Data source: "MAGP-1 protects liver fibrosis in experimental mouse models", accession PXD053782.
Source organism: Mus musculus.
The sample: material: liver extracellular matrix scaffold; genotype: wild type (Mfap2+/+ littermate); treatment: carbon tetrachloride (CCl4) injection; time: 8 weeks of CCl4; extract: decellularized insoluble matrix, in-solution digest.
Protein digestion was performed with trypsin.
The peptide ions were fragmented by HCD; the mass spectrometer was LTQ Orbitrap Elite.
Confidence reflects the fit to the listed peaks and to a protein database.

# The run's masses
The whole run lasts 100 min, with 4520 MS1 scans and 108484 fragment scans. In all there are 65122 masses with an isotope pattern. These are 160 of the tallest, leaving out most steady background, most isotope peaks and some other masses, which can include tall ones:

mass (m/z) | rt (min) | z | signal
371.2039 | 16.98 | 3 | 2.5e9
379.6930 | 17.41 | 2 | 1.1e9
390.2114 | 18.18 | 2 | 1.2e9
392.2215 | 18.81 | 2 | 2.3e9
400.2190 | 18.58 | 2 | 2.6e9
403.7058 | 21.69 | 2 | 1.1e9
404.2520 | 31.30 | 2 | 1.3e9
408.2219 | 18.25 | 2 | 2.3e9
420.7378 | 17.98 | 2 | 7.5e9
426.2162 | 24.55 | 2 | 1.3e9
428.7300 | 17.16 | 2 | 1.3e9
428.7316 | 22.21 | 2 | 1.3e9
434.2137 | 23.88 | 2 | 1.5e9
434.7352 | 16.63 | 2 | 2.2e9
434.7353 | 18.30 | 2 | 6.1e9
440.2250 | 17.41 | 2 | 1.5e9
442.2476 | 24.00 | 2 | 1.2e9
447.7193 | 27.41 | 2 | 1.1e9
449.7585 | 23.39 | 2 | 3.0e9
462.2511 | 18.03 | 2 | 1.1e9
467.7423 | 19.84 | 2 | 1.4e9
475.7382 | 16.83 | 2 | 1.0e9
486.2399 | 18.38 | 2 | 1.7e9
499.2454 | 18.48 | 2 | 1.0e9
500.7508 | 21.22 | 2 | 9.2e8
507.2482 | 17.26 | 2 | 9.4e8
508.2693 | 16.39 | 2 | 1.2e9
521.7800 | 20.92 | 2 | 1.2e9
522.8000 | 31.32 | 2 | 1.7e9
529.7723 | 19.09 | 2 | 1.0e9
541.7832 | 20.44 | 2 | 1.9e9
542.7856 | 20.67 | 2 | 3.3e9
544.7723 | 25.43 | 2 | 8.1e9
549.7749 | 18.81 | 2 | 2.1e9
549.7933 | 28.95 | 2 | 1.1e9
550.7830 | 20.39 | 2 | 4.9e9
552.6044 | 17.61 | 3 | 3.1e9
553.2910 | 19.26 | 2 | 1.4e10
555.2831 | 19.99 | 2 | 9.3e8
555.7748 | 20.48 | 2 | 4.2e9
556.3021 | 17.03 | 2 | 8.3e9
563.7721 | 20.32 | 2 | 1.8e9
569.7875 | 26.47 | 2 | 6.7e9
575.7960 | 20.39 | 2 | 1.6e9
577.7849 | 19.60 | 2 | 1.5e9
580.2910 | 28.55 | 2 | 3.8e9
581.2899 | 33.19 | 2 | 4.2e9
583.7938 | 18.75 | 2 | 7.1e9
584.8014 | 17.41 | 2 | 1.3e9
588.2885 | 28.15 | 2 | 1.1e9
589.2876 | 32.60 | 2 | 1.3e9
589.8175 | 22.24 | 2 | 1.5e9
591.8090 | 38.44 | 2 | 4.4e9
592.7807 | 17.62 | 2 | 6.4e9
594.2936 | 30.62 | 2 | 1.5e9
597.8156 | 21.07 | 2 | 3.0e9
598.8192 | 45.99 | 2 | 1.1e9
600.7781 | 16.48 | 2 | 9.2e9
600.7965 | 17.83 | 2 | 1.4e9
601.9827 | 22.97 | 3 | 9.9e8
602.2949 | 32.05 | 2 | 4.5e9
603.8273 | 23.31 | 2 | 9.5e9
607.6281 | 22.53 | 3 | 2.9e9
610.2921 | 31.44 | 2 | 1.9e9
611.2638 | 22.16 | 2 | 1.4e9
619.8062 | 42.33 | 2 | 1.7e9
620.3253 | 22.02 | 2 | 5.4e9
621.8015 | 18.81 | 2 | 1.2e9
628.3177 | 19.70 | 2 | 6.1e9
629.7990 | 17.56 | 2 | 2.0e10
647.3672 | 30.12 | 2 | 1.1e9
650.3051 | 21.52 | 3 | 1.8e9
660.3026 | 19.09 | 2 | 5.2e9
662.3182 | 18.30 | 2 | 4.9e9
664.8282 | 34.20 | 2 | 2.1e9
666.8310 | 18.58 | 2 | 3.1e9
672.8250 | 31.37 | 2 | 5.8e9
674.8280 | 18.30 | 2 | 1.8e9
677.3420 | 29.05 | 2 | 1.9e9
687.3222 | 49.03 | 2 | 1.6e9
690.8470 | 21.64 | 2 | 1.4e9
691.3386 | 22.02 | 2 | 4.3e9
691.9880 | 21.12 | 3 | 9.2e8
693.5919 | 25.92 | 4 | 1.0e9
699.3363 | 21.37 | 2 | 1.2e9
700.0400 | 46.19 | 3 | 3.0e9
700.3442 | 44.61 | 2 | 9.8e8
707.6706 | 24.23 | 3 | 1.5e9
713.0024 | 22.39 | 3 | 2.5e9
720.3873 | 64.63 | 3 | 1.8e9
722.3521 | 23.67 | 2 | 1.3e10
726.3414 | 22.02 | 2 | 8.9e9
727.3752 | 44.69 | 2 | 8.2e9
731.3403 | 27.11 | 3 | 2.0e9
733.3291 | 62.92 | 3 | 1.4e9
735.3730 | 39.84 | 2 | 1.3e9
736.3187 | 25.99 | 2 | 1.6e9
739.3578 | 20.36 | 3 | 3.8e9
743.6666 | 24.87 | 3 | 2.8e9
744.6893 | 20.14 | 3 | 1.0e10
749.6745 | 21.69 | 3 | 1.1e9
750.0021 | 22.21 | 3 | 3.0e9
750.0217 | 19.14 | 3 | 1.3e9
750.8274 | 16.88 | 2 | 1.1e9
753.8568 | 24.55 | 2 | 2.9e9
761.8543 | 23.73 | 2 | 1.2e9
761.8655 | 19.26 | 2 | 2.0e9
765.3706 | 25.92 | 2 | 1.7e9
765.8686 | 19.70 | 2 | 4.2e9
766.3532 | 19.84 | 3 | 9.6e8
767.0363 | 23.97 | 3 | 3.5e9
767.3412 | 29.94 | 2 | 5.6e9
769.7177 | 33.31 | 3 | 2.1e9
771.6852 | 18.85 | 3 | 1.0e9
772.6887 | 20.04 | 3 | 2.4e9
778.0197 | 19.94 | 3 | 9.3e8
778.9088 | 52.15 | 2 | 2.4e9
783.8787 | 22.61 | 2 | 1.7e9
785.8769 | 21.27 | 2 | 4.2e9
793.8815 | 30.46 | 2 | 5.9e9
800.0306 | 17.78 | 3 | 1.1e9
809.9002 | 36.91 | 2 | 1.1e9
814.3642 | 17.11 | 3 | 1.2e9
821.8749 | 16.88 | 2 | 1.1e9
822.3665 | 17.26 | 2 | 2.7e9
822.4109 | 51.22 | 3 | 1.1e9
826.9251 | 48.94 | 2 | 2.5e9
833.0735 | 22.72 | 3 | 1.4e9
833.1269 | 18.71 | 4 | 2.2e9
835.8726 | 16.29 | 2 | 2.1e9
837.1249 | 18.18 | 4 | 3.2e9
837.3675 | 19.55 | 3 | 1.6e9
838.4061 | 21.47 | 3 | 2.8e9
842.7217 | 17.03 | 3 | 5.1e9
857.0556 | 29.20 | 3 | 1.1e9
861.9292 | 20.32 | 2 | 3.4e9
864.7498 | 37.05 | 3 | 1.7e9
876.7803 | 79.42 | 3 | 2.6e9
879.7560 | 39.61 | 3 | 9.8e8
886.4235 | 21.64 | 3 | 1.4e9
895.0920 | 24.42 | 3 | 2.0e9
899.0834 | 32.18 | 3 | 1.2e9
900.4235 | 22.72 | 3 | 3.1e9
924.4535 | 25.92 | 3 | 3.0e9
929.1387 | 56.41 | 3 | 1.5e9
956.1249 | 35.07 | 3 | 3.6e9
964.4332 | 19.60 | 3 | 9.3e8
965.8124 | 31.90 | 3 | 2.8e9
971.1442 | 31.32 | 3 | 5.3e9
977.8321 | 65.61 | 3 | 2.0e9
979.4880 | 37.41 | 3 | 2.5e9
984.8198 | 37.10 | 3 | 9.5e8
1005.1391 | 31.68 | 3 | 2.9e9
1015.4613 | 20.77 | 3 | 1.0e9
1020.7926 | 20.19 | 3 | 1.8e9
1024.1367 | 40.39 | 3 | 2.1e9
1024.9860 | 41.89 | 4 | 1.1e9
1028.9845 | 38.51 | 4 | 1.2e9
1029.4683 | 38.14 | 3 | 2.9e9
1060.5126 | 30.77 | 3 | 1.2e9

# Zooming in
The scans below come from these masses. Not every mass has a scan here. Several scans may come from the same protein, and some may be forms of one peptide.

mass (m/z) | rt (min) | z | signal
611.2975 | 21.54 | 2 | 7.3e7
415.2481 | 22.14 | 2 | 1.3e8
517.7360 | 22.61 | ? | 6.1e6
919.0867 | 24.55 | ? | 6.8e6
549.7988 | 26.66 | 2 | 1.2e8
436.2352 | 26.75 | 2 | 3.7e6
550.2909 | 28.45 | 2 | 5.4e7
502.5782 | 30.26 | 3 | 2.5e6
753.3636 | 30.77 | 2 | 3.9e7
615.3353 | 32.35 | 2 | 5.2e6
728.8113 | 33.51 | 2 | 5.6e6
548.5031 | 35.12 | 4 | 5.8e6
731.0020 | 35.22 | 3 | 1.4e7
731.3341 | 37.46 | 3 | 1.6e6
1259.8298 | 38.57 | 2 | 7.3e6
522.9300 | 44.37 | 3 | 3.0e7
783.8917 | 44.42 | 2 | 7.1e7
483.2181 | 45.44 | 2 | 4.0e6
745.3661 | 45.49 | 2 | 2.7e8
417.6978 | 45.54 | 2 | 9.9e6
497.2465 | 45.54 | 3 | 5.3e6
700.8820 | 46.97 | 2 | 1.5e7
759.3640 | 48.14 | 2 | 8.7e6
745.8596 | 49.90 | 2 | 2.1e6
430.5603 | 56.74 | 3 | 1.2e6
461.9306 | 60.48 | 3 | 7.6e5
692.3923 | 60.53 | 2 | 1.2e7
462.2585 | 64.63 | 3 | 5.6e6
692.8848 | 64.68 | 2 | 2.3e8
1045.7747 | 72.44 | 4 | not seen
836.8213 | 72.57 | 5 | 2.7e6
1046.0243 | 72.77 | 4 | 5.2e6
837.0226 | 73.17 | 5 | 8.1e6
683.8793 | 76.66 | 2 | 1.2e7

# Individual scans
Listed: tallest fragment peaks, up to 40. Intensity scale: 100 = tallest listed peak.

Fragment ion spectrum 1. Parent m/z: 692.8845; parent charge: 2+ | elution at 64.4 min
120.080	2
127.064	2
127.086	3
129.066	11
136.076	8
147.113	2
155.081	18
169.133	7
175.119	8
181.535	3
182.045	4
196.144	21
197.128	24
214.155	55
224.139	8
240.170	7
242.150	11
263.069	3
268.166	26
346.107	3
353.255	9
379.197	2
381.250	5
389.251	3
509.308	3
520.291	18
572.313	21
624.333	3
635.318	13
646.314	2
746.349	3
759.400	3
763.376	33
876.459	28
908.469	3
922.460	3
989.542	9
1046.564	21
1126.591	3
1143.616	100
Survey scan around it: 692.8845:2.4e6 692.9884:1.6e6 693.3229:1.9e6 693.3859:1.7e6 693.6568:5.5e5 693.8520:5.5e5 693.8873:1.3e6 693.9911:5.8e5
Annotated peaks: y1+ (175.119); y3+ (389.251); y4+ (520.291); y5+ (635.318); y6+ (763.376); y7+ (876.459); y8+ (989.542); y9+ (1046.564); y10+ (1143.616); y10++ (572.313); b2+ (242.150); b5+ (509.308); y6-NH3+ (746.349); y10-NH3+ (1126.591); b2-H2O+ (224.139); b4-NH3+ (379.197); a2+ (214.155); int. PG-CO (127.086); int. PG (155.081); int. IPG (268.166); int. IPGL (381.250); int. PGLIQN[Deamidated] (624.333)
Peptide candidates:
1) QIPGLIQN[Deamidated]MTIR (confidence 0.99)
Source protein: Extracellular matrix protein 1 (Ecm1, Q61508)

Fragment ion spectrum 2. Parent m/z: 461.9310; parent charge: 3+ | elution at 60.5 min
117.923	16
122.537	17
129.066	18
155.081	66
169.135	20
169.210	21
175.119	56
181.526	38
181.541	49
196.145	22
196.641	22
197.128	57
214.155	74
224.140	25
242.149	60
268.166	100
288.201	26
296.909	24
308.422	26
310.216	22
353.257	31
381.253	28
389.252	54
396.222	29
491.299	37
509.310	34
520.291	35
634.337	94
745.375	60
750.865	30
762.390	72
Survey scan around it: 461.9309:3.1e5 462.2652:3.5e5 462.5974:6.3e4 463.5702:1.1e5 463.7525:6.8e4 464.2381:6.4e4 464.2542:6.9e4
Compared with scan 1, this peptide measures about 0.98 Da lighter. Recurring here: that scan's b2+, b5+, y1+, y3+ and y4+. Shifted by that mass: scan 1's y5+ to 634.337, y6+ to 762.390.
Annotated peaks: y1+ (175.119); y2+ (288.201); y3+ (389.252); y4+ (520.291); y5+ (634.337); y6+ (762.390); b2+ (242.149); b4+ (396.222); b5+ (509.310); y6-NH3+ (745.375); b2-H2O+ (224.140); b5-H2O+ (491.299); a2+ (214.155); int. PG (155.081); int. IPG (268.166)
Peptide candidates:
1) QIPGLIQNMTIR (confidence 0.99)
Source protein: Extracellular matrix protein 1 (Ecm1, Q61508)

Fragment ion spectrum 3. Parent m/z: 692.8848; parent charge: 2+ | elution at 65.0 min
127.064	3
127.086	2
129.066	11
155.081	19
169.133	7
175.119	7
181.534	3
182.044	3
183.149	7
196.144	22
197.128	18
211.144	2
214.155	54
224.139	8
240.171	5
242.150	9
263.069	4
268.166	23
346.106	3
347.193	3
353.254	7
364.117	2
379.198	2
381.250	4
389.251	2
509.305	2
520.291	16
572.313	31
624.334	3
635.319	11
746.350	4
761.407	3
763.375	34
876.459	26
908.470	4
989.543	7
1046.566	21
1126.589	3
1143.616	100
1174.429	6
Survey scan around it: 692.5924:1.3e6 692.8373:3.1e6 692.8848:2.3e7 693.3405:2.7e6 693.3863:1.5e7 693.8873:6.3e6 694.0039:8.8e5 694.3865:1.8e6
The same precursor as scan 1. Recurring here: scan 1's y4+, y5+, y6+, y7+, y8+, y9+, y10+ and y10++.
Annotated peaks: y1+ (175.119); y3+ (389.251); y4+ (520.291); y5+ (635.319); y6+ (763.375); y7+ (876.459); y8+ (989.543); y9+ (1046.566); y10+ (1143.616); y10++ (572.313); b2+ (242.150); b5+ (509.305); y6-NH3+ (746.350); y10-NH3+ (1126.589); b2-H2O+ (224.139); b4-NH3+ (379.198); a2+ (214.155); int. PG-CO (127.086); int. PG (155.081); int. IP-CO (183.149); int. IP (211.144); int. IPG (268.166); int. IPGL (381.250); int. PGLIQN[Deamidated] (624.334)
Peptide candidates:
1) QIPGLIQN[Deamidated]MTIR (confidence 0.99)
Source protein: Extracellular matrix protein 1 (Ecm1, Q61508)

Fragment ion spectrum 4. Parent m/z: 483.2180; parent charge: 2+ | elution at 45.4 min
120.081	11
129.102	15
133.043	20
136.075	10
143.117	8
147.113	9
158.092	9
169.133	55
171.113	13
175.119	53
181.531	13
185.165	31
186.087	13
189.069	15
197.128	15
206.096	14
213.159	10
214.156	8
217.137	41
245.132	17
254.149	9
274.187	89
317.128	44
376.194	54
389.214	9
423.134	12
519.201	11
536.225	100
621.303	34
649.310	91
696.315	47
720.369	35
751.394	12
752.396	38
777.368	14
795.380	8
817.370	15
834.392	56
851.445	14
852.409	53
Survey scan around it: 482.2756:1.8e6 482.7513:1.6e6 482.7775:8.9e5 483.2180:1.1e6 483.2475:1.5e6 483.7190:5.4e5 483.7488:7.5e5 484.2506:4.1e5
Annotated peaks: y1+ (175.119); y4+ (376.194); y5+ (536.225); y6+ (649.310); y7+ (777.368); y8+ (834.392); b2+ (189.069); b3+ (317.128); y1-NH3+ (158.092); y5-NH3+ (519.201); y8-NH3+ (817.370); int. GQ (186.087); Imm-C(cam) (133.043)
Peptide candidates:
1) MGQLC[Carbamidomethyl]GSGR (confidence 0.99)
Source protein: Extracellular matrix protein 1 (Ecm1, Q61508)
Apparently also in the isolation window: LGVC[Carbamidomethyl]FDVR, 2+, precursor 483.25. Ions: b2+ (171.113); y2+ (274.187); y3+ (389.214); y5+ (696.315); y6+ (795.380); y7+ (852.409)

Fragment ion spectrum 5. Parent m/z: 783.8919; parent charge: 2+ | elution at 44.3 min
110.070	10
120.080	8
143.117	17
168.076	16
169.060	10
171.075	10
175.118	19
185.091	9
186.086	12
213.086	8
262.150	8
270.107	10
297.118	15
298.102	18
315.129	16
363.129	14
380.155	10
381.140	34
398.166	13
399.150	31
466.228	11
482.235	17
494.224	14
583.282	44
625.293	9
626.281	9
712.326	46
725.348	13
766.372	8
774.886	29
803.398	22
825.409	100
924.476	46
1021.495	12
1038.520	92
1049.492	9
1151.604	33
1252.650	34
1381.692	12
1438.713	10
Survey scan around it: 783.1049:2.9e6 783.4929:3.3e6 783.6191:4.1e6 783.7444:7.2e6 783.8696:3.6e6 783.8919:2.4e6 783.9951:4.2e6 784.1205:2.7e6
Annotated peaks: y1+ (175.118); y2+ (262.150); y4+ (482.235); y5+ (583.282); y6+ (712.326); y7+ (825.409); y8+ (924.476); y9+ (1038.520); y10+ (1151.604); y11+ (1252.650); y12+ (1381.692); y13+ (1438.713); b2+ (186.086); b3+ (315.129); y9-NH3+ (1021.495); b2-H2O+ (168.076); b2-NH3+ (169.060); b3-H2O+ (297.118); b3-NH3+ (298.102); b4-H2O+ (398.166); b4-NH3+ (399.150); b6-H2O+ (625.293); b6-NH3+ (626.281); b7-NH3+ (725.348); precursor-H2O++ (774.886)
Peptide candidates:
1) QGETLNVLETGYSR (confidence 0.99)
Source protein: Extracellular matrix protein 1 (Ecm1, Q61508)

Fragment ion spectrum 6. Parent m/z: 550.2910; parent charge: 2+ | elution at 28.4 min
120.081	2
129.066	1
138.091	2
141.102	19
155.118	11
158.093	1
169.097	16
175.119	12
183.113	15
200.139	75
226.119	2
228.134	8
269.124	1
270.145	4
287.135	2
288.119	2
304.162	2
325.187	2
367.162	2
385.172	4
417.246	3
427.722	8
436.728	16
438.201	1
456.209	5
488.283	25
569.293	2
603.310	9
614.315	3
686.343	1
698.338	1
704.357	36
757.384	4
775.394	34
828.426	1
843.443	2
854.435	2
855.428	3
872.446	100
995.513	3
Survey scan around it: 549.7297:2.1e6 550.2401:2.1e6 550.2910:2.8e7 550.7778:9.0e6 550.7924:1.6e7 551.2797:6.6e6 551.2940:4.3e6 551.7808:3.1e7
Annotated peaks: y1+ (175.119); y2+ (304.162); y3+ (417.246); y4+ (488.283); y5+ (603.310); y6+ (704.357); y7+ (775.394); y8+ (872.446); y8++ (436.728); b2+ (228.134); b3+ (325.187); y1-NH3+ (158.093); y2-NH3+ (287.135); y6-H2O+ (686.343); y7-H2O+ (757.384); y8-H2O+ (854.435); y8-NH3+ (855.428); y8-H2O++ (427.722); a2+ (200.139); int. PA-CO (141.102); int. PA (169.097); int. PAT (270.145); int. ATD (288.119); int. PATD (385.172); int. PATDA (456.209); int. PATDAI (569.293)
Peptide candidates:
1) NLPATDAIQ[Deamidated]R (confidence 0.99)
Source protein: Extracellular matrix protein 1 (Ecm1, Q61508)

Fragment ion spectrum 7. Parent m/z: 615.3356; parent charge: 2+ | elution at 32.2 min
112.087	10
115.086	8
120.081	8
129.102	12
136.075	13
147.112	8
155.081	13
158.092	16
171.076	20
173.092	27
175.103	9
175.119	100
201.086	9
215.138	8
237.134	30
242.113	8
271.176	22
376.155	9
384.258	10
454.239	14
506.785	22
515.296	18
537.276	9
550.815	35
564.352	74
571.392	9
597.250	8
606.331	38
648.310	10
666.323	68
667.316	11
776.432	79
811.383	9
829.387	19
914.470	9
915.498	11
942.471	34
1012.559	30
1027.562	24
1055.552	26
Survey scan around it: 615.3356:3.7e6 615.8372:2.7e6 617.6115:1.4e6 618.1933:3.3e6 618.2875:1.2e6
Annotated peaks: y1+ (175.119); y4+ (564.352); y6+ (776.432); y8++ (515.296); y9++ (550.815); b2+ (201.086); b4+ (454.239); b6+ (666.323); b7+ (829.387); b8+ (942.471); b9+ (1055.552); y1-NH3+ (158.092); y2-NH3+ (271.176); y3-NH3+ (384.258); y7-NH3+ (915.498); y8-NH3+ (1012.559); y8-NH3++ (506.785); b6-H2O+ (648.310); b7-H2O+ (811.383); a2+ (173.092); a8+ (914.470); a9+ (1027.562); precursor-H2O++ (606.331); Imm-R-NH3 (112.087); Imm-Y (136.075)
Peptide candidates:
1) EAPRPDYLLR (confidence 0.99)
Source protein: Extracellular matrix protein 1 (Ecm1, Q61508)

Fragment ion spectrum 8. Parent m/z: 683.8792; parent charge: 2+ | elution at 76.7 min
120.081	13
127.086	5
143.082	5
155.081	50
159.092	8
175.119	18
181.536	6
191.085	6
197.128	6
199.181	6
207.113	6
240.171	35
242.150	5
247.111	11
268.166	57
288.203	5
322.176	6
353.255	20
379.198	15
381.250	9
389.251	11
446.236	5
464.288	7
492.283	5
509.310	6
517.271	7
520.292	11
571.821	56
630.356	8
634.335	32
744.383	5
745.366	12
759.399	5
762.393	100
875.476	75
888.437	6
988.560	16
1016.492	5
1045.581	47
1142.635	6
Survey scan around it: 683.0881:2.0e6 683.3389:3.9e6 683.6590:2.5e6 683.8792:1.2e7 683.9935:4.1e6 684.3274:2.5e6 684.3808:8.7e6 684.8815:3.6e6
Relative to scan 2, the neutral mass is about 17.03 Da lighter. The peaks in common include that scan's y1+, y2+, y3+, y4+, y5+ and y6+. Shifted by that mass: scan 2's b4+ to 379.198, b5+ to 492.283.
Annotated peaks: y1+ (175.119); y2+ (288.203); y3+ (389.251); y4+ (520.292); y5+ (634.335); y6+ (762.393); y7+ (875.476); y8+ (988.560); y9+ (1045.581); y10+ (1142.635); y10++ (571.821); b3+ (322.176); b4+ (379.198); b5+ (492.283); y6-H2O+ (744.383); y6-NH3+ (745.366); b2-H2O+ (207.113); a2+ (197.128); a5+ (464.288); int. PG-CO (127.086); int. PG (155.081); int. IQ (242.150); int. IPG (268.166); int. IPGL (381.250); int. PGLIQ (509.310)
Peptide candidates:
1) [Gln->pyro-Glu]-QIPGLIQNMTIR (confidence 0.99)
Source protein: Extracellular matrix protein 1 (Ecm1, Q61508)

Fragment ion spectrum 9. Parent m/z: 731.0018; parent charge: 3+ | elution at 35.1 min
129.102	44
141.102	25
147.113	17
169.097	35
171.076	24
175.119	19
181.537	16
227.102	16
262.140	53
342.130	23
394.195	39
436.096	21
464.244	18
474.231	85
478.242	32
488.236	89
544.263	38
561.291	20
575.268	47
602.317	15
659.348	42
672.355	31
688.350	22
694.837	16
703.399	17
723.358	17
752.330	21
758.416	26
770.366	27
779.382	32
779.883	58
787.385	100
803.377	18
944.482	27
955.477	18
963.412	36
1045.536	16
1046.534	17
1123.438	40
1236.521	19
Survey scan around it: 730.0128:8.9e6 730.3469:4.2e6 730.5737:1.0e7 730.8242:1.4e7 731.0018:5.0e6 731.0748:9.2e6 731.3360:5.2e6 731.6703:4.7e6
Annotated peaks: y1+ (147.113); y2+ (262.140); y4+ (488.236); y5+ (575.268); y6+ (688.350); y7+ (803.377); y8+ (963.412); y9+ (1123.438); y10+ (1236.521); b4+ (544.263); b5+ (672.355); b6+ (787.385); b6++ (394.195); b8+ (955.477); b8++ (478.242); b12++ (752.330); y1-H2O+ (129.102); b6-NH3+ (770.366); int. PA-CO (141.102); int. PA (169.097); int. PE (227.102); int. PED (342.130); int. C[Carbamidomethyl]C[Carbamidomethyl]D (436.096)
Peptide candidates:
1) RNSWKDPALC[Carbamidomethyl]C[Carbamidomethyl]DLSPEDK (confidence 0.99)
Source protein: Extracellular matrix protein 1 (Ecm1, Q61508)

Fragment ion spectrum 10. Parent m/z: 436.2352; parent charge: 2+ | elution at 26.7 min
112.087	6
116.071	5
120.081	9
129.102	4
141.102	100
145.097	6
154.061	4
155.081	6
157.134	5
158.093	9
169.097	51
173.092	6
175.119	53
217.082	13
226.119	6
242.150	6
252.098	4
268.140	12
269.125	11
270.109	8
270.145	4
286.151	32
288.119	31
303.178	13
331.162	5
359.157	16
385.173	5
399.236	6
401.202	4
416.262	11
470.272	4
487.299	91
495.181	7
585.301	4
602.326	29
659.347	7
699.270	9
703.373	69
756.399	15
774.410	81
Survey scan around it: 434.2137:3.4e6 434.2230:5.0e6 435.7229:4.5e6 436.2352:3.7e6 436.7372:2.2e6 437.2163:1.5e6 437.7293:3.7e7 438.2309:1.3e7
Annotated peaks: y1+ (175.119); y2+ (303.178); y3+ (416.262); y4+ (487.299); y5+ (602.326); y6+ (703.373); y7+ (774.410); b2+ (169.097); b3+ (270.145); b4+ (385.173); y1-NH3+ (158.093); y2-NH3+ (286.151); y3-NH3+ (399.236); y4-NH3+ (470.272); y5-NH3+ (585.301); y7-H2O+ (756.399); a2+ (141.102); a3+ (242.150); int. AT-CO (145.097); int. AT-H2O (155.081); int. AT (173.092); int. TD (217.082); int. ATD-H2O (270.109); int. ATD (288.119); int. ATDA (359.157); int. TDAI (401.202); Imm-R-NH3 (112.087)
Peptide candidates:
1) PATDAIQR (confidence 0.99)
Source protein: Extracellular matrix protein 1 (Ecm1, Q61508)

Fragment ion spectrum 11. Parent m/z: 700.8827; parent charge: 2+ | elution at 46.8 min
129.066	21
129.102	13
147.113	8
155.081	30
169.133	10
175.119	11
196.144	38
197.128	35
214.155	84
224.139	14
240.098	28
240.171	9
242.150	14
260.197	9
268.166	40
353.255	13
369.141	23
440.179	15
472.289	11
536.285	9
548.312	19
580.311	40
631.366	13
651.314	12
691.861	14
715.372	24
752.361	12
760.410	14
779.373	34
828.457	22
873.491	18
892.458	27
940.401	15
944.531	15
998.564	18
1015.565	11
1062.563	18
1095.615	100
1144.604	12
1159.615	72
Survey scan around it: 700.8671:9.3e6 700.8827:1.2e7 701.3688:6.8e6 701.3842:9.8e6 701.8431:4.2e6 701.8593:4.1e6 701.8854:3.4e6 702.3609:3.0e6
Against scan 3, this peptide measures about 16.00 Da heavier. Recurring here: scan 3's b2+ and y1+. Shifted by that mass: that scan's y4+ to 536.285, y5+ to 651.314, y6+ to 779.373, y7+ to 892.458, y9+ to 1062.563.
Annotated peaks: y1+ (175.119); y4+ (536.285); y5+ (651.314); y6+ (779.373); y7+ (892.458); y9+ (1062.563); y10+ (1159.615); y10++ (580.311); b2+ (242.150); y4-CH4SO+ (472.289); y6-CH4SO+ (715.372); y7-CH4SO+ (828.457); y9-CH4SO+ (998.564); y10-CH4SO+ (1095.615); y10-CH4SO++ (548.312); b2-H2O+ (224.139); a2+ (214.155); int. IPG (268.166)
Peptide candidates:
1) QIPGLIQN[Deamidated]M[Oxidation]TIR (confidence 0.98)
Source protein: Extracellular matrix protein 1 (Ecm1, Q61508)

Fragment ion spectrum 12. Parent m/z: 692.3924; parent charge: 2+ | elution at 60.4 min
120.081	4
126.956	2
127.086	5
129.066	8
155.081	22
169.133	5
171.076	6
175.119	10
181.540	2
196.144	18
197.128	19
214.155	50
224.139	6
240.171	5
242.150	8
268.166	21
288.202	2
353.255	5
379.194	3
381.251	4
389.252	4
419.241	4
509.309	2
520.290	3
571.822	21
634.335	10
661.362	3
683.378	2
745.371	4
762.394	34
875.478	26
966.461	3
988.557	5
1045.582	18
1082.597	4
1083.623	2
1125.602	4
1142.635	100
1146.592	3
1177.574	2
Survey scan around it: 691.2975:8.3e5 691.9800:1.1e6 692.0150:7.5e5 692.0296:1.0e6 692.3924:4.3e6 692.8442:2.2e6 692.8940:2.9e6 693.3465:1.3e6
Same neutral mass as scan 2, at another charge and at about the same time. Shared peaks include that scan's b2+, b5+, y1+, y2+, y3+, y4+, y5+ and y6+.
Annotated peaks: y1+ (175.119); y2+ (288.202); y3+ (389.252); y4+ (520.290); y5+ (634.335); y6+ (762.394); y7+ (875.478); y8+ (988.557); y9+ (1045.582); y10+ (1142.635); y10++ (571.822); b2+ (242.150); b5+ (509.309); y6-NH3+ (745.371); y10-NH3+ (1125.602); b2-H2O+ (224.139); b4-NH3+ (379.194); a2+ (214.155); int. PG-CO (127.086); int. PG (155.081); int. IPG (268.166); int. IPGL (381.251)
Peptide candidates:
1) QIPGLIQNMTIR (confidence 0.99)
Source protein: Extracellular matrix protein 1 (Ecm1, Q61508)

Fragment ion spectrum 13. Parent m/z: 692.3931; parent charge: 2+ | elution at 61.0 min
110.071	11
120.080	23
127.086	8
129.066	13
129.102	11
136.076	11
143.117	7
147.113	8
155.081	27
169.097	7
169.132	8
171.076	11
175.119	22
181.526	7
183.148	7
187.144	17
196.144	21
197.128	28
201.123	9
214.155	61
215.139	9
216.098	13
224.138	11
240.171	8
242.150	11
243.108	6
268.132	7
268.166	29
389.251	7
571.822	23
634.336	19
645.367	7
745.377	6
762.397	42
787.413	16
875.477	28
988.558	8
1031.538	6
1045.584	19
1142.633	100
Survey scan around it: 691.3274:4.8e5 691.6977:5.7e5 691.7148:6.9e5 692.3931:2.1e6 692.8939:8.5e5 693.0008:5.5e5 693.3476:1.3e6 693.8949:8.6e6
Same neutral mass as scan 2, at another charge. Shared peaks include scan 2's b2+, y1+, y3+, y5+ and y6+.
Annotated peaks: y1+ (175.119); y3+ (389.251); y5+ (634.336); y6+ (762.397); y7+ (875.477); y8+ (988.558); y9+ (1045.584); y10+ (1142.633); y10++ (571.822); b2+ (242.150); b2-H2O+ (224.138); a2+ (214.155); int. PG-CO (127.086); int. PG (155.081); int. TI-CO (187.144); int. TI-H2O (197.128); int. TI (215.139); int. QN (243.108); int. IPG (268.166)
Peptide candidates:
1) QIPGLIQNMTIR (confidence 0.99)
Source protein: Extracellular matrix protein 1 (Ecm1, Q61508)

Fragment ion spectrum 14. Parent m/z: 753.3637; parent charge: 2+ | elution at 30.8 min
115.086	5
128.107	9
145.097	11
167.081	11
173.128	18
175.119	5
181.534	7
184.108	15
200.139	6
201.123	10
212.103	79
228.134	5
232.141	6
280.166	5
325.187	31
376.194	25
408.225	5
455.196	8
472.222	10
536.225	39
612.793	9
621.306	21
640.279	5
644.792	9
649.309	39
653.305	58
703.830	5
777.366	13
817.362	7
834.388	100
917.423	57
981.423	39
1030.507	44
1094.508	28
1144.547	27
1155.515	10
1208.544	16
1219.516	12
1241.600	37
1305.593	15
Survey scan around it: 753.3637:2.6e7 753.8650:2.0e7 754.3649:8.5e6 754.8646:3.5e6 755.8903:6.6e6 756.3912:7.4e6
Compared with scan 4, the neutral mass is about 540.29 Da heavier. The peaks in common include that scan's y1+, y4+, y5+, y6+, y7+ and y8+.
Annotated peaks: y1+ (175.119); y2+ (232.141); y4+ (376.194); y5+ (536.225); y6+ (649.309); y7+ (777.366); y8+ (834.388); y9+ (981.423); y10+ (1094.508); y11+ (1208.544); y12+ (1305.593); y12++ (653.305); y13++ (703.830); b2+ (201.123); y8-NH3+ (817.362); y9-CH4SO+ (917.423); y10-CH4SO+ (1030.507); y11-CH4SO+ (1144.547); y12-CH4SO+ (1241.600); y12-CH4SO++ (621.306); y12-NH3++ (644.792); b3-H2O+ (280.166); a2+ (173.128); int. PN-CO (184.108); int. NL-CO (200.139); int. PN (212.103); int. NL (228.134); int. PNL (325.187); int. PNLM[Oxidation] (472.222)
Peptide candidates:
1) VTPNLM[Oxidation]GQLC[Carbamidomethyl]GSGR (confidence 0.99)
Source protein: Extracellular matrix protein 1 (Ecm1, Q61508)

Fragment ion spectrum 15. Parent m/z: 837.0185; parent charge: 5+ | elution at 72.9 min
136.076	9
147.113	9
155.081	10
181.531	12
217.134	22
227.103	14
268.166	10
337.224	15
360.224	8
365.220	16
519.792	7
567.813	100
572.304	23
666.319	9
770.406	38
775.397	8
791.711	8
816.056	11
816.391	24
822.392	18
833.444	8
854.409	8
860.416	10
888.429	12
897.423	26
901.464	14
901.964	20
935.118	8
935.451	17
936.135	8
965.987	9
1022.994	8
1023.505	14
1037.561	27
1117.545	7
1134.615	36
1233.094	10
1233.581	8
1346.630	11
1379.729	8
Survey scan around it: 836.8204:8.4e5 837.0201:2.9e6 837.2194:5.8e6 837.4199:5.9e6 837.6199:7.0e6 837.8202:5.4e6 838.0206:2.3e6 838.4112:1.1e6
Annotated peaks: y1+ (147.113); y3+ (360.224); y5+ (572.304); y7+ (770.406); y10+ (1037.561); y11+ (1134.615); y11++ (567.813); b6+ (666.319); b15++ (901.464); b17++ (1022.994); b23+++ (854.409); y19-NH3++ (965.987); y22-NH3++ (1117.545); int. GP (155.081); int. PGL (268.166); int. PPGL (365.220); Imm-Y (136.076); b15++ iso1 (901.964)
Peptide candidates:
1) EAPRPDYLLRPC[Carbamidomethyl]PVHQN[Deamidated]GMSSGPQLPFPPGLPTPDNVK selected as M+1 (confidence 0.70)
2) EAPRPDYLLRPC[Carbamidomethyl]PVHQ[Deamidated]NGMSSGPQLPFPPGLPTPDNVK selected as M+1 (confidence 0.15)
Source protein: Extracellular matrix protein 1 (Ecm1, Q61508)

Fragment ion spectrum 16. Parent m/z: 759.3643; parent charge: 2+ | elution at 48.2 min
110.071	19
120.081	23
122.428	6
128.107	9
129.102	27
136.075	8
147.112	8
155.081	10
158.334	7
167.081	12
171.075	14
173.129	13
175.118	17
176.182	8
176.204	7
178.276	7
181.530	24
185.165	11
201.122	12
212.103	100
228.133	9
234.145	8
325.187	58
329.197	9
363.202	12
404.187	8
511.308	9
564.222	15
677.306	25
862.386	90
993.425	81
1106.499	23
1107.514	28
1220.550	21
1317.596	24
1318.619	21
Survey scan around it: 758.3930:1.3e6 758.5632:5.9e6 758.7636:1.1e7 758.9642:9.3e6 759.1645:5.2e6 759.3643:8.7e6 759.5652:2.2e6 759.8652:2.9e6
Compared with scan 14, the neutral mass is about 12.00 Da heavier. Shared peaks include scan 14's b2+ and y1+. Moved by the same mass: scan 14's y9+ to 993.425, y10+ to 1106.499, y11+ to 1220.550, y12+ to 1317.596.
Annotated peaks: y1+ (175.118); y4+ (404.187); y5+ (564.222); y6+ (677.306); y8+ (862.386); y9+ (993.425); y10+ (1106.499); y11+ (1220.550); y12+ (1317.596); b2+ (201.122); a2+ (173.129); int. PN (212.103); int. NL (228.133); int. PNL (325.187)
Peptide candidates:
1) VTPNLMGQLC[Carbamidomethyl]GS[Formyl]GR (confidence 0.85)
Source protein: Extracellular matrix protein 1 (Ecm1, Q61508)

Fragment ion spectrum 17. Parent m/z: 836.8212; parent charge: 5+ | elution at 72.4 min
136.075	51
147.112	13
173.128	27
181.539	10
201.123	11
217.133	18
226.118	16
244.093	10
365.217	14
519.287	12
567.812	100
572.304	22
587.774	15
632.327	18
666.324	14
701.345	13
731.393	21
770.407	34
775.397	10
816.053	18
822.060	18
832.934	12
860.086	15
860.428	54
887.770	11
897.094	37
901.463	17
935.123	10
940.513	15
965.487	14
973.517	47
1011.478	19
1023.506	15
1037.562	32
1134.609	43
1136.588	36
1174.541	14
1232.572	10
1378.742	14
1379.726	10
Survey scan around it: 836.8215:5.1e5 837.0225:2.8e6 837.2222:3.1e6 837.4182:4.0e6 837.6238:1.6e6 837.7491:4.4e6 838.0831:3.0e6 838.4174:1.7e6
Annotated peaks: y1+ (147.112); y5+ (572.304); y7+ (770.407); y9+ (940.513); y10+ (1037.562); y10++ (519.287); y11+ (1134.609); y11++ (567.812); y13+ (1378.742); b6+ (666.324); b14++ (832.934); b15++ (901.463); b16++ (965.487); b18+++ (701.345); b22++ (1232.572); b22+++ (822.060); b24+++ (897.094); int. PQ (226.118); int. QN[Deamidated] (244.093); int. PPGL (365.217); Imm-Y (136.075)
Peptide candidates:
1) EAPRPDYLLRPC[Carbamidomethyl]PVHQN[Deamidated]GMSSGPQLPFPPGLPTPDNVK (confidence 0.75)
Source protein: Extracellular matrix protein 1 (Ecm1, Q61508), if the peptide is right

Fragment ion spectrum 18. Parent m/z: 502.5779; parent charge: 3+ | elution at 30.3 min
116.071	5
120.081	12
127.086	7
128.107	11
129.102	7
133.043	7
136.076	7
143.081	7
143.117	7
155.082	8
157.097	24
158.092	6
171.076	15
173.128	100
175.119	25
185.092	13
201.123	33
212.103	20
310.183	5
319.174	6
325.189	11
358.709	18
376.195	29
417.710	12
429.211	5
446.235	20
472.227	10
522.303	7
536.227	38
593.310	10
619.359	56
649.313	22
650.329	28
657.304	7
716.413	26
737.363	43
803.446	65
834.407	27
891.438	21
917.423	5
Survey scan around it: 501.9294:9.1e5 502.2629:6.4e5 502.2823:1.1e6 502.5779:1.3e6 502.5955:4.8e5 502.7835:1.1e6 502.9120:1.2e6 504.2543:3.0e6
Same neutral mass as scan 14, at another charge and at about the same time. Shared peaks include that scan's b2+, y1+, y4+, y5+ and y6+.
Annotated peaks: y1+ (175.119); y3+ (319.174); y4+ (376.195); y5+ (536.227); y6+ (649.313); b2+ (201.123); y1-NH3+ (158.092); y9-CH4SO+ (917.423); a2+ (173.128); int. PNL (325.189); int. PNLM[Oxidation] (472.227); int. PNLM[Oxidation]GQ (657.304); Imm-C(cam) (133.043)
Peptide candidates:
1) VTPNLM[Oxidation]GQLC[Carbamidomethyl]GSGR (confidence 0.90)
Source protein: Extracellular matrix protein 1 (Ecm1, Q61508)

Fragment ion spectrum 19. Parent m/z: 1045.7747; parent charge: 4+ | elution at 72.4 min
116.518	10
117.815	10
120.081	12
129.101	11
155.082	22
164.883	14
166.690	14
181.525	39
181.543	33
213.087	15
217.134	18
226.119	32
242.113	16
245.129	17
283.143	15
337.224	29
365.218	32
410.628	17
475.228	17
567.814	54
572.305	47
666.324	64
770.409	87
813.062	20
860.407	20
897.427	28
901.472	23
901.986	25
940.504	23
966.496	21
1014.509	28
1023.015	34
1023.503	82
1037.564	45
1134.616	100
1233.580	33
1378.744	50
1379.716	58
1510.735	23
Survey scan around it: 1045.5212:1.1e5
Annotated peaks: y5+ (572.305); y7+ (770.409); y9+ (940.504); y10+ (1037.564); y11+ (1134.616); y11++ (567.814); y13+ (1378.744); b6+ (666.324); b15++ (901.472); b17++ (1023.015); b17-NH3++ (1014.509); int. GP (155.082); int. PD (213.087); int. PF-CO (217.134); int. PQ (226.119); int. SGP (242.113); int. PF (245.129); int. GPQ (283.143); int. PPGL (365.218); Imm-F (120.081)
Peptide candidates:
1) EAPRPDYLLRPC[Carbamidomethyl]PVHQN[Deamidated]GMSSGPQLPFPPGLPTPDNVK (confidence 0.55)
Source protein: Extracellular matrix protein 1 (Ecm1, Q61508), if the peptide is right

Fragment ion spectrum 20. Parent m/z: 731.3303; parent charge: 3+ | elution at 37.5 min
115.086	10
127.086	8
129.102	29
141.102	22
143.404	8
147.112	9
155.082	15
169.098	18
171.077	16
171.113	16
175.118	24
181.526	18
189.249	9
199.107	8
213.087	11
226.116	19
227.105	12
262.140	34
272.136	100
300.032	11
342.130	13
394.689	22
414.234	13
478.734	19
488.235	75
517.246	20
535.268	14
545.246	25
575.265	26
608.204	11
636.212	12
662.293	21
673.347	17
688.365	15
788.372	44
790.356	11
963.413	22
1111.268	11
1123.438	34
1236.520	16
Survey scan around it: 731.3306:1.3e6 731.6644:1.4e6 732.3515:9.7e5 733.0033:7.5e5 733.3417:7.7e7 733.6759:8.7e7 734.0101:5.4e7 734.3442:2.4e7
Relative to scan 9, the neutral mass is about 0.99 Da heavier. The peaks in common include scan 9's y1+, y2+, y4+, y5+, y6+, y8+, y9+ and y10+. Moved by the same mass, divided by the ion's charge: that scan's b4+ to 545.246, b5+ to 673.347, b6+ to 788.372, b6++ to 394.689, b8++ to 478.734.
Annotated peaks: y1+ (147.112); y2+ (262.140); y4+ (488.235); y5+ (575.265); y6+ (688.365); y8+ (963.413); y9+ (1123.438); y10+ (1236.520); b2+ (272.136); b4+ (545.246); b5+ (673.347); b6+ (788.372); b6++ (394.689); b8++ (478.734); b9++ (535.268); y1-H2O+ (129.102); int. PA-CO (141.102); int. PA (169.098); int. PE-CO (199.107); int. DP (213.087); int. PE (227.105); int. PED (342.130)
Peptide candidates:
1) RN[Deamidated]SWKDPALC[Carbamidomethyl]C[Carbamidomethyl]DLSPEDK (confidence 0.98)
Source protein: Extracellular matrix protein 1 (Ecm1, Q61508)

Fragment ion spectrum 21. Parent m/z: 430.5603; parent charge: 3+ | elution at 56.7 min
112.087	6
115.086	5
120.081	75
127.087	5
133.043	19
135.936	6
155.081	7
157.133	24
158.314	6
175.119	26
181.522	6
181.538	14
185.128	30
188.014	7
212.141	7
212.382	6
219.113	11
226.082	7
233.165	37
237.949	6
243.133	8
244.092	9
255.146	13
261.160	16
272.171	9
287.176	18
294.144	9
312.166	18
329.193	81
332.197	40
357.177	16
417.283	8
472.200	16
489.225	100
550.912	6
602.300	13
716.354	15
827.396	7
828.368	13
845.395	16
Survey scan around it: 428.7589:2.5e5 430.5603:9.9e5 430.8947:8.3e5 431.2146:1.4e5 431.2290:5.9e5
Annotated peaks: y1+ (175.119); y2+ (272.171); y3+ (329.193); y4+ (489.225); y6+ (716.354); y7+ (845.395); b2+ (185.128); b3+ (332.197); y2-NH3+ (255.146); y3-NH3+ (312.166); y4-NH3+ (472.200); y7-NH3+ (828.368); a2+ (157.133); int. GP-CO (127.087); int. GP (155.081); int. AF (219.113); int. EN-H2O (226.082); int. FI-CO (233.165); int. IE (243.133); int. EN (244.092); int. FI (261.160); int. IEN (357.177); Imm-R-NH3 (112.087); Imm-F (120.081); Imm-C(cam) (133.043)
Peptide candidates:
1) LAFIENLC[Carbamidomethyl]GPR (confidence 0.99)
Source protein: Extracellular matrix protein 1 (Ecm1, Q61508)

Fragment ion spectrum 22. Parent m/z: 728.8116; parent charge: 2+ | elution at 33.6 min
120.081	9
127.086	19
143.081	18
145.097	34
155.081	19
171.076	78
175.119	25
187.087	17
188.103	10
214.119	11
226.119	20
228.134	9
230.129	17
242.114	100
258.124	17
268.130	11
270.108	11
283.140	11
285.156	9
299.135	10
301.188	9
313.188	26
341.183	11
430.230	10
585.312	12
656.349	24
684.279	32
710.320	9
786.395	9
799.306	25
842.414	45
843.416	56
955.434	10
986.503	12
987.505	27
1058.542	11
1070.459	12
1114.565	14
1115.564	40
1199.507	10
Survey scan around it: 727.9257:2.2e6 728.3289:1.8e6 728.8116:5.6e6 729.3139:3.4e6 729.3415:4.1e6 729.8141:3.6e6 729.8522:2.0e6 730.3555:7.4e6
Annotated peaks: y1+ (175.119); y5+ (684.279); y6+ (799.306); y9+ (1070.459); y10+ (1199.507); b2+ (258.124); a2+ (230.129)
Peptide candidates:
1) AWEGTLDGYC[Carbamidomethyl]ER (confidence 0.90)
Source protein: Extracellular matrix protein 1 (Ecm1, Q61508)

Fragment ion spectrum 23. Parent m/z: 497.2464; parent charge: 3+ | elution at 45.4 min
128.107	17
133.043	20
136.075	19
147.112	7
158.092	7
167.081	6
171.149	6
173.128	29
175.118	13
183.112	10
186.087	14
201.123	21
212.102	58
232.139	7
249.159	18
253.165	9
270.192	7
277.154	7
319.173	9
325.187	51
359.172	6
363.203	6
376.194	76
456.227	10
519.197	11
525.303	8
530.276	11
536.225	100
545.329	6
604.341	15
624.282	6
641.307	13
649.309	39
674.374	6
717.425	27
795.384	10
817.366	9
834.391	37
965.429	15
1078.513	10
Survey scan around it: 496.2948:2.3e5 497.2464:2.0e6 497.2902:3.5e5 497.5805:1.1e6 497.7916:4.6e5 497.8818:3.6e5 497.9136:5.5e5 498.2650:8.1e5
Compared with scan 18, the neutral mass is about 15.99 Da lighter. Recurring here: that scan's b2+, y1+, y3+, y4+, y5+ and y6+.
Annotated peaks: y1+ (175.118); y2+ (232.139); y3+ (319.173); y4+ (376.194); y5+ (536.225); y6+ (649.309); y8+ (834.391); y9+ (965.429); y10+ (1078.513); b2+ (201.123); b5+ (525.303); y1-NH3+ (158.092); y5-NH3+ (519.197); y8-NH3+ (817.366); b2-H2O+ (183.112); a2+ (173.128); int. GQ (186.087); int. PN (212.102); int. PNL (325.187); int. NLM (359.172); int. PNLM (456.227); int. PNLMGQ (641.307); Imm-C(cam) (133.043)
Peptide candidates:
1) VTPNLMGQLC[Carbamidomethyl]GSGR (confidence 0.99)
Source protein: Extracellular matrix protein 1 (Ecm1, Q61508)

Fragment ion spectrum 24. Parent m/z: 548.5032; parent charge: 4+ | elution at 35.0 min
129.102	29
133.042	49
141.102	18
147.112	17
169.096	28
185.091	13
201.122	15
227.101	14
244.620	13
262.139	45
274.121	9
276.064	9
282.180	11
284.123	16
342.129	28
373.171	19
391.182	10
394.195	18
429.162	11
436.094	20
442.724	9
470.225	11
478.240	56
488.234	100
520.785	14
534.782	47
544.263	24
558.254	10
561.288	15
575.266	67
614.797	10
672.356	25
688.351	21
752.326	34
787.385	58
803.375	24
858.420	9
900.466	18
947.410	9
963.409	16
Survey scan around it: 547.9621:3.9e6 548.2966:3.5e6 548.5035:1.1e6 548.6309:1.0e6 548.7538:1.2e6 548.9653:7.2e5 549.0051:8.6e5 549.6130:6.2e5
The same neutral mass as scan 9, in a different charge state and at about the same time. The peaks in common include scan 9's b12++, y1+, y2+, y4+, y5+, y6+, y7+ and y8+.
Annotated peaks: y1+ (147.112); y2+ (262.139); y3+ (391.182); y4+ (488.234); y4++ (244.620); y5+ (575.266); y6+ (688.351); y7+ (803.375); y8+ (963.409); b4+ (544.263); b5+ (672.356); b6+ (787.385); b6++ (394.195); b7++ (442.724); b8++ (478.240); b9++ (534.782); b10++ (614.797); b12++ (752.326); y1-H2O+ (129.102); y3-H2O+ (373.171); y4-H2O+ (470.225); int. PA-CO (141.102); int. PA (169.096); int. SP (185.091); int. LS (201.122); int. PE (227.101); int. LC[Carbamidomethyl] (274.121); int. C[Carbamidomethyl]D (276.064); int. PAL (282.180); int. DPA (284.123); int. PED (342.129); int. SPED (429.162); int. C[Carbamidomethyl]C[Carbamidomethyl]D (436.094); Imm-C(cam) (133.042)
Peptide candidates:
1) RNSWKDPALC[Carbamidomethyl]C[Carbamidomethyl]DLSPEDK (confidence 0.99)
Source protein: Extracellular matrix protein 1 (Ecm1, Q61508)

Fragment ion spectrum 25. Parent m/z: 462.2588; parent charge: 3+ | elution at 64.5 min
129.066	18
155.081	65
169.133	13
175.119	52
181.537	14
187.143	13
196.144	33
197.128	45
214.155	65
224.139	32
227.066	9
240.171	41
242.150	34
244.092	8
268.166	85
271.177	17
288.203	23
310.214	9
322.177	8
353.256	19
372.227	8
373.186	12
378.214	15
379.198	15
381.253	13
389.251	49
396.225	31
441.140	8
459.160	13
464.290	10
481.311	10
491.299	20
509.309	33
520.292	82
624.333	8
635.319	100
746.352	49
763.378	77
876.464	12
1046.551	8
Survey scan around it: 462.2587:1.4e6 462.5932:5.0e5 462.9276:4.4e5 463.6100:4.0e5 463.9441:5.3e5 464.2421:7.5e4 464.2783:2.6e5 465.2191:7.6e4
Same neutral mass as scan 1, in a different charge state and at about the same time. The peaks in common include that scan's b2+, b5+, y1+, y3+, y4+, y5+, y6+ and y7+.
Annotated peaks: y1+ (175.119); y2+ (288.203); y3+ (389.251); y4+ (520.292); y5+ (635.319); y6+ (763.378); y7+ (876.464); b2+ (242.150); b4+ (396.225); b5+ (509.309); y2-NH3+ (271.177); y3-NH3+ (372.227); y6-NH3+ (746.352); y6-H2O++ (373.186); b2-H2O+ (224.139); b3-NH3+ (322.177); b4-H2O+ (378.214); b4-NH3+ (379.198); b5-H2O+ (491.299); a2+ (214.155); a5+ (481.311); int. PG (155.081); int. QN[Deamidated] (244.092); int. IPG (268.166); int. IPGL (381.253); int. PGLIQN[Deamidated] (624.333)
Peptide candidates:
1) QIPGLIQN[Deamidated]MTIR (confidence 0.99)
Source protein: Extracellular matrix protein 1 (Ecm1, Q61508)

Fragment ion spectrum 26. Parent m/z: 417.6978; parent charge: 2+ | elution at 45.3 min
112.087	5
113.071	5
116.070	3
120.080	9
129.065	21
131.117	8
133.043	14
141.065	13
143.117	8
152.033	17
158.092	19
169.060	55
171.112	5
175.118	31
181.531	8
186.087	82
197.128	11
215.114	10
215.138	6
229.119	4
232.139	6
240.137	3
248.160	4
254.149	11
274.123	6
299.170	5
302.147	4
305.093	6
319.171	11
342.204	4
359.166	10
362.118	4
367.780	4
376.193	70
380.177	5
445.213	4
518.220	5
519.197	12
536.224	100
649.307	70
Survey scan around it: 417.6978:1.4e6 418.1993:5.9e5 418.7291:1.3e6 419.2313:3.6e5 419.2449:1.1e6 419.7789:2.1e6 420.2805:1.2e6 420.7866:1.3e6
Compared with scan 4, the neutral mass is about 131.04 Da lighter. Shared peaks include scan 4's y1+, y4+, y5+ and y6+. Moved by the same mass: scan 4's b3+ to 186.087 (b2+ here).
Annotated peaks: y1+ (175.118); y2+ (232.139); y3+ (319.171); y4+ (376.193); y5+ (536.224); y6+ (649.307); b2+ (186.087); b3+ (299.170); y2-NH3+ (215.114); y3-NH3+ (302.147); y4-NH3+ (359.166); y5-NH3+ (519.197); y7-H2O++ (380.177); b2-NH3+ (169.060); a2+ (158.092); int. LC[Carbamidomethyl] (274.123); int. C[Carbamidomethyl]GS (305.093); Imm-R-NH3 (112.087); Imm-C(cam) (133.043)
Peptide candidates:
1) GQLC[Carbamidomethyl]GSGR (confidence 0.99)
Source protein: Extracellular matrix protein 1 (Ecm1, Q61508)

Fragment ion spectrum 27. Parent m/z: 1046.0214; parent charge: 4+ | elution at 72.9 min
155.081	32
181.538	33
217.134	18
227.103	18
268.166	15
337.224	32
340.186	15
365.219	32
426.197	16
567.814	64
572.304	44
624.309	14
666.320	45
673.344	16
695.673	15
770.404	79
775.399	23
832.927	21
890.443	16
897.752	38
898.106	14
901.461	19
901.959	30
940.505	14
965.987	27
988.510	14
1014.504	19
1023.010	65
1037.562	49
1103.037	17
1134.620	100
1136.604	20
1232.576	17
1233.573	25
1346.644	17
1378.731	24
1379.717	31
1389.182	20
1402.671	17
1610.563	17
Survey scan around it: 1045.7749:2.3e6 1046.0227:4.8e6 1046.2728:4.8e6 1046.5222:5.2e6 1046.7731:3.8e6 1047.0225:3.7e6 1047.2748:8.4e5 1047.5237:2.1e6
Annotated peaks: y5+ (572.304); y6+ (673.344); y7+ (770.404); y9+ (940.505); y10+ (1037.562); y11+ (1134.620); y11++ (567.814); y13+ (1378.731); b6+ (666.320); b14++ (832.927); b15++ (901.461); b17++ (1023.010); b22++ (1232.576); y19-NH3++ (965.987); b17-NH3++ (1014.504); int. GP (155.081); int. PGL (268.166); int. PPGL (365.219); int. PDNV (426.197); b15++ iso1 (901.959)
Peptide candidates:
1) EAPRPDYLLRPC[Carbamidomethyl]PVHQN[Deamidated]GMSSGPQLPFPPGLPTPDNVK selected as M+1 (confidence 0.75)
2) EAPRPDYLLRPC[Carbamidomethyl]PVHQ[Deamidated]NGMSSGPQLPFPPGLPTPDNVK selected as M+1 (confidence 0.10)
Source protein: Extracellular matrix protein 1 (Ecm1, Q61508)

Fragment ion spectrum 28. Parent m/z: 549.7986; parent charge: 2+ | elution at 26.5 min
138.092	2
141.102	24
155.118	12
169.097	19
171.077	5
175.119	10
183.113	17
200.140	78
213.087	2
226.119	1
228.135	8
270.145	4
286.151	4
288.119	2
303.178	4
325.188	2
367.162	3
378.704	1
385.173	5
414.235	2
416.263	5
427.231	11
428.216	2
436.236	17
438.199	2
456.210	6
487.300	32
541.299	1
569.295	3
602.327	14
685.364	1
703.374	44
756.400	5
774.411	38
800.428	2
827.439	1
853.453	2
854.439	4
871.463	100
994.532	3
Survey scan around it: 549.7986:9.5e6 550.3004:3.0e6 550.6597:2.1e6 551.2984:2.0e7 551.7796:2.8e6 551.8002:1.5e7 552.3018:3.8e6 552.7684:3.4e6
Compared with scan 6, the neutral mass is about 0.98 Da lighter. The peaks in common include that scan's b2+, b3+ and y1+. Shifted by that mass: that scan's y2+ to 303.178, y3+ to 416.263, y4+ to 487.300, y5+ to 602.327, y6+ to 703.374.
Annotated peaks: y1+ (175.119); y2+ (303.178); y3+ (416.263); y4+ (487.300); y5+ (602.327); y6+ (703.374); y7+ (774.411); y8+ (871.463); y8++ (436.236); b2+ (228.135); b3+ (325.188); y2-NH3+ (286.151); y6-H2O+ (685.364); y7-H2O+ (756.400); y7-H2O++ (378.704); y8-H2O+ (853.453); y8-NH3+ (854.439); y8-H2O++ (427.231); a2+ (200.140); int. PA-CO (141.102); int. PA (169.097); int. PAT (270.145); int. ATD (288.119); int. PATD (385.173); int. DAIQ (428.216); int. PATDA (456.210); int. PATDAI (569.295)
Peptide candidates:
1) NLPATDAIQR (confidence 0.99)
Source protein: Extracellular matrix protein 1 (Ecm1, Q61508)

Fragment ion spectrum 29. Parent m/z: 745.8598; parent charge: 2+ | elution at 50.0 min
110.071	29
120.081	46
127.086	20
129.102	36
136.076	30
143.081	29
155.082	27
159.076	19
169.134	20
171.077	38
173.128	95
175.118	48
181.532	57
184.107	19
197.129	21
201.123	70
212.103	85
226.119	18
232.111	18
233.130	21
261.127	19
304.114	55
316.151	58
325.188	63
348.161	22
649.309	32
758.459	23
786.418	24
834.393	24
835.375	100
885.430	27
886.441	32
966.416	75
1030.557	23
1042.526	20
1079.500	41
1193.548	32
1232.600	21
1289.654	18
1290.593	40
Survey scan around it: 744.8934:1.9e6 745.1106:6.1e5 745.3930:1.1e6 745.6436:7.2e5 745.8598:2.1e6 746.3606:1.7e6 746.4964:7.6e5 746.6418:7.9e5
Relative to scan 23, the neutral mass is about 0.99 Da heavier. Recurring here: scan 23's b2+, y1+ and y6+. Shifted by that mass: scan 23's y8+ to 835.375, y9+ to 966.416, y10+ to 1079.500.
Annotated peaks: y1+ (175.118); y6+ (649.309); y8+ (835.375); y9+ (966.416); y10+ (1079.500); y11+ (1193.548); y12+ (1290.593); b2+ (201.123); a2+ (173.128); int. PNL (325.188)
Peptide candidates:
1) VTPNLMGQ[Deamidated]LC[Carbamidomethyl]GSGR (confidence 0.98)
Source protein: Extracellular matrix protein 1 (Ecm1, Q61508)

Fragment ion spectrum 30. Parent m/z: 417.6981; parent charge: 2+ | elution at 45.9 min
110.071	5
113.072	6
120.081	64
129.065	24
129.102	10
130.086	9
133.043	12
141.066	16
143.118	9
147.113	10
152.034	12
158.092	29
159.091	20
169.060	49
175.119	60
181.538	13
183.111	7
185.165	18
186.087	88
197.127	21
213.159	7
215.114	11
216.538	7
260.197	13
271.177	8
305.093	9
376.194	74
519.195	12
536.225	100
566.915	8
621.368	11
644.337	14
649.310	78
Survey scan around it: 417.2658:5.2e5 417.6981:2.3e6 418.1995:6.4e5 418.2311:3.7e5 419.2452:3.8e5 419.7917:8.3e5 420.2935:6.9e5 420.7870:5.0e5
The same precursor as scan 26. Shared peaks include scan 26's b2+, y1+, y4+, y5+ and y6+.
Annotated peaks: y1+ (175.119); y4+ (376.194); y5+ (536.225); y6+ (649.310); b2+ (186.087); y2-NH3+ (215.114); y5-NH3+ (519.195); b2-NH3+ (169.060); a2+ (158.092); a3+ (271.177); int. C[Carbamidomethyl]GS (305.093); Imm-C(cam) (133.043)
Peptide candidates:
1) GQLC[Carbamidomethyl]GSGR (confidence 0.95)
Source protein: Extracellular matrix protein 1 (Ecm1, Q61508)

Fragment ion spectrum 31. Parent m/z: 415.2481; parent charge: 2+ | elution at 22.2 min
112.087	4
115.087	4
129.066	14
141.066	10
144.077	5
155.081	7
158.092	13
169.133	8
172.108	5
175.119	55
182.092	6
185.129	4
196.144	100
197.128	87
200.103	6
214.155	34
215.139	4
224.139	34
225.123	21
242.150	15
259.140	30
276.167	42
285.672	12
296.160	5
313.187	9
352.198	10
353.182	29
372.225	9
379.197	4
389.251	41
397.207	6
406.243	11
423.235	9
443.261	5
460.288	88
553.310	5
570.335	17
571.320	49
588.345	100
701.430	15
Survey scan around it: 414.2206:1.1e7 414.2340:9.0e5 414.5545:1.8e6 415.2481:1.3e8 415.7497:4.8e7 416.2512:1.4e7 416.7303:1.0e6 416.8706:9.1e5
Annotated peaks: y1+ (175.119); y2+ (276.167); y3+ (389.251); y4+ (460.288); y5+ (588.345); y6+ (701.430); b2+ (242.150); y1-NH3+ (158.092); y2-NH3+ (259.140); y3-NH3+ (372.225); y4-NH3+ (443.261); y5-H2O+ (570.335); y5-NH3+ (571.320); y5-H2O++ (285.672); b2-H2O+ (224.139); b2-NH3+ (225.123); b3-H2O+ (352.198); b3-NH3+ (353.182); b4-H2O+ (423.235); a2+ (214.155); precursor-H2O++ (406.243); int. QA-CO (172.108); int. AL (185.129); int. LT-H2O (197.128); int. QA (200.103); int. LT (215.139); int. LQA (313.187); Imm-R-NH3 (112.087)
Peptide candidates:
1) QLQALTR (confidence 0.99)
Source protein: Extracellular matrix protein 1 (Ecm1, Q61508)

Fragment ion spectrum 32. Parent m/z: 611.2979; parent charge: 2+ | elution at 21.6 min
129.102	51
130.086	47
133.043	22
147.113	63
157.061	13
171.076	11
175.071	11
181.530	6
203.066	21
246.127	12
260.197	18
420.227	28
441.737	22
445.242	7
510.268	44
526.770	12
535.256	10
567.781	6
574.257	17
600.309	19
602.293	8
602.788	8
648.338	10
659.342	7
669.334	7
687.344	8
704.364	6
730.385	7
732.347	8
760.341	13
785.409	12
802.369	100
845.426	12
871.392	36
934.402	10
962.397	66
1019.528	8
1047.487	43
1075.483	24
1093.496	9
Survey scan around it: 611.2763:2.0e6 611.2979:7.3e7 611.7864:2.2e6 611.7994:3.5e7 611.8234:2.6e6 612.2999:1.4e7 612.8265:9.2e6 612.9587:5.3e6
Annotated peaks: y1+ (147.113); y2+ (260.197); y3+ (420.227); y4+ (535.256); y5+ (648.338); y8+ (1019.528); y8++ (510.268); y9++ (567.781); b2+ (203.066); b5+ (574.257); b6+ (687.344); b7+ (802.369); b8+ (962.397); b9+ (1075.483); y1-H2O+ (129.102); y1-NH3+ (130.086); b6-H2O+ (669.334); a2+ (175.071); a6+ (659.342); a8+ (934.402); a9+ (1047.487); precursor-H2O++ (602.293); precursor-NH3++ (602.788); Imm-C(cam) (133.043)
Peptide candidates:
1) SDTNRLDC[Carbamidomethyl]LK (confidence 0.99)
Source protein: Extracellular matrix protein 1 (Ecm1, Q61508)

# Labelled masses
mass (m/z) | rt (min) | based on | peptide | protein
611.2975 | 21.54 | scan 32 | SDTNRLDC[Carbamidomethyl]LK | Ecm1
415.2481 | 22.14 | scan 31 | QLQALTR | Ecm1
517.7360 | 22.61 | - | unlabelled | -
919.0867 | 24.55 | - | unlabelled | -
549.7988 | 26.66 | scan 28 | NLPATDAIQR | Ecm1
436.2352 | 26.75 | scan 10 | PATDAIQR | Ecm1
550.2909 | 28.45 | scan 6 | NLPATDAIQ[Deamidated]R | Ecm1
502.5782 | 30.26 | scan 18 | VTPNLM[Oxidation]GQLC[Carbamidomethyl]GSGR | Ecm1
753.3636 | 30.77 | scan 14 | VTPNLM[Oxidation]GQLC[Carbamidomethyl]GSGR | Ecm1
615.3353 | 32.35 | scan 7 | EAPRPDYLLR | Ecm1
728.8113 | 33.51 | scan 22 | AWEGTLDGYC[Carbamidomethyl]ER | Ecm1
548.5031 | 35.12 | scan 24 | RNSWKDPALC[Carbamidomethyl]C[Carbamidomethyl]DLSPEDK | Ecm1
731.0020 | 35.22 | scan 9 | RNSWKDPALC[Carbamidomethyl]C[Carbamidomethyl]DLSPEDK | Ecm1
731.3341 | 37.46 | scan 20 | RN[Deamidated]SWKDPALC[Carbamidomethyl]C[Carbamidomethyl]DLSPEDK | Ecm1
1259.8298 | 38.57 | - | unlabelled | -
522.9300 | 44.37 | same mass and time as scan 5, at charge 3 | QGETLNVLETGYSR | Ecm1
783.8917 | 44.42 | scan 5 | QGETLNVLETGYSR | Ecm1
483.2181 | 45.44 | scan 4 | MGQLC[Carbamidomethyl]GSGR | Ecm1
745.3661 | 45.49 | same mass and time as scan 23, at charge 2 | VTPNLMGQLC[Carbamidomethyl]GSGR | Ecm1
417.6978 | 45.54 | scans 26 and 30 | GQLC[Carbamidomethyl]GSGR | Ecm1
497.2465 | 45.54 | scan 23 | VTPNLMGQLC[Carbamidomethyl]GSGR | Ecm1
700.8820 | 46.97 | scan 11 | QIPGLIQN[Deamidated]M[Oxidation]TIR | Ecm1
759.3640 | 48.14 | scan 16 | VTPNLMGQLC[Carbamidomethyl]GS[Formyl]GR | Ecm1
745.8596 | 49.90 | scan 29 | VTPNLMGQ[Deamidated]LC[Carbamidomethyl]GSGR | Ecm1
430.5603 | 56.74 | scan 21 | LAFIENLC[Carbamidomethyl]GPR | Ecm1
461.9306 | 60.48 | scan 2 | QIPGLIQNMTIR | Ecm1
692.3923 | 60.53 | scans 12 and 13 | QIPGLIQNMTIR | Ecm1
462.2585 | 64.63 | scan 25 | QIPGLIQN[Deamidated]MTIR | Ecm1
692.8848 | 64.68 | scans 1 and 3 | QIPGLIQN[Deamidated]MTIR | Ecm1
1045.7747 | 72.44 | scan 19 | EAPRPDYLLRPC[Carbamidomethyl]PVHQN[Deamidated]GMSSGPQLPFPPGLPTPDNVK (uncertain) | Ecm1, if the peptide is right
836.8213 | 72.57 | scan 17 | EAPRPDYLLRPC[Carbamidomethyl]PVHQN[Deamidated]GMSSGPQLPFPPGLPTPDNVK (uncertain) | Ecm1, if the peptide is right
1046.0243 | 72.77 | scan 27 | EAPRPDYLLRPC[Carbamidomethyl]PVHQN[Deamidated]GMSSGPQLPFPPGLPTPDNVK selected as M+1 (uncertain) | Ecm1
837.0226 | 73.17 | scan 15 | EAPRPDYLLRPC[Carbamidomethyl]PVHQN[Deamidated]GMSSGPQLPFPPGLPTPDNVK selected as M+1 (uncertain) | Ecm1
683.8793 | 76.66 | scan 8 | [Gln->pyro-Glu]-QIPGLIQNMTIR | Ecm1

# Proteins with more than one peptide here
- Scans 1, 2, 3, 4, 5, 6, 7, 8, 9, 10, 11, 12, 13, 14, 15, 16, 18, 20, 21, 22, 23, 24, 25, 26, 27, 28, 29, 30, 31 and 32: 14 peptides of Extracellular matrix protein 1 (Ecm1, Q61508). These scans cover residues 225-238, 244-253, 292-329, 343-359, 380-391, 436-449, 456-467 and 485-513 of its 559 residues. Scans 17 and 19 may belong here too.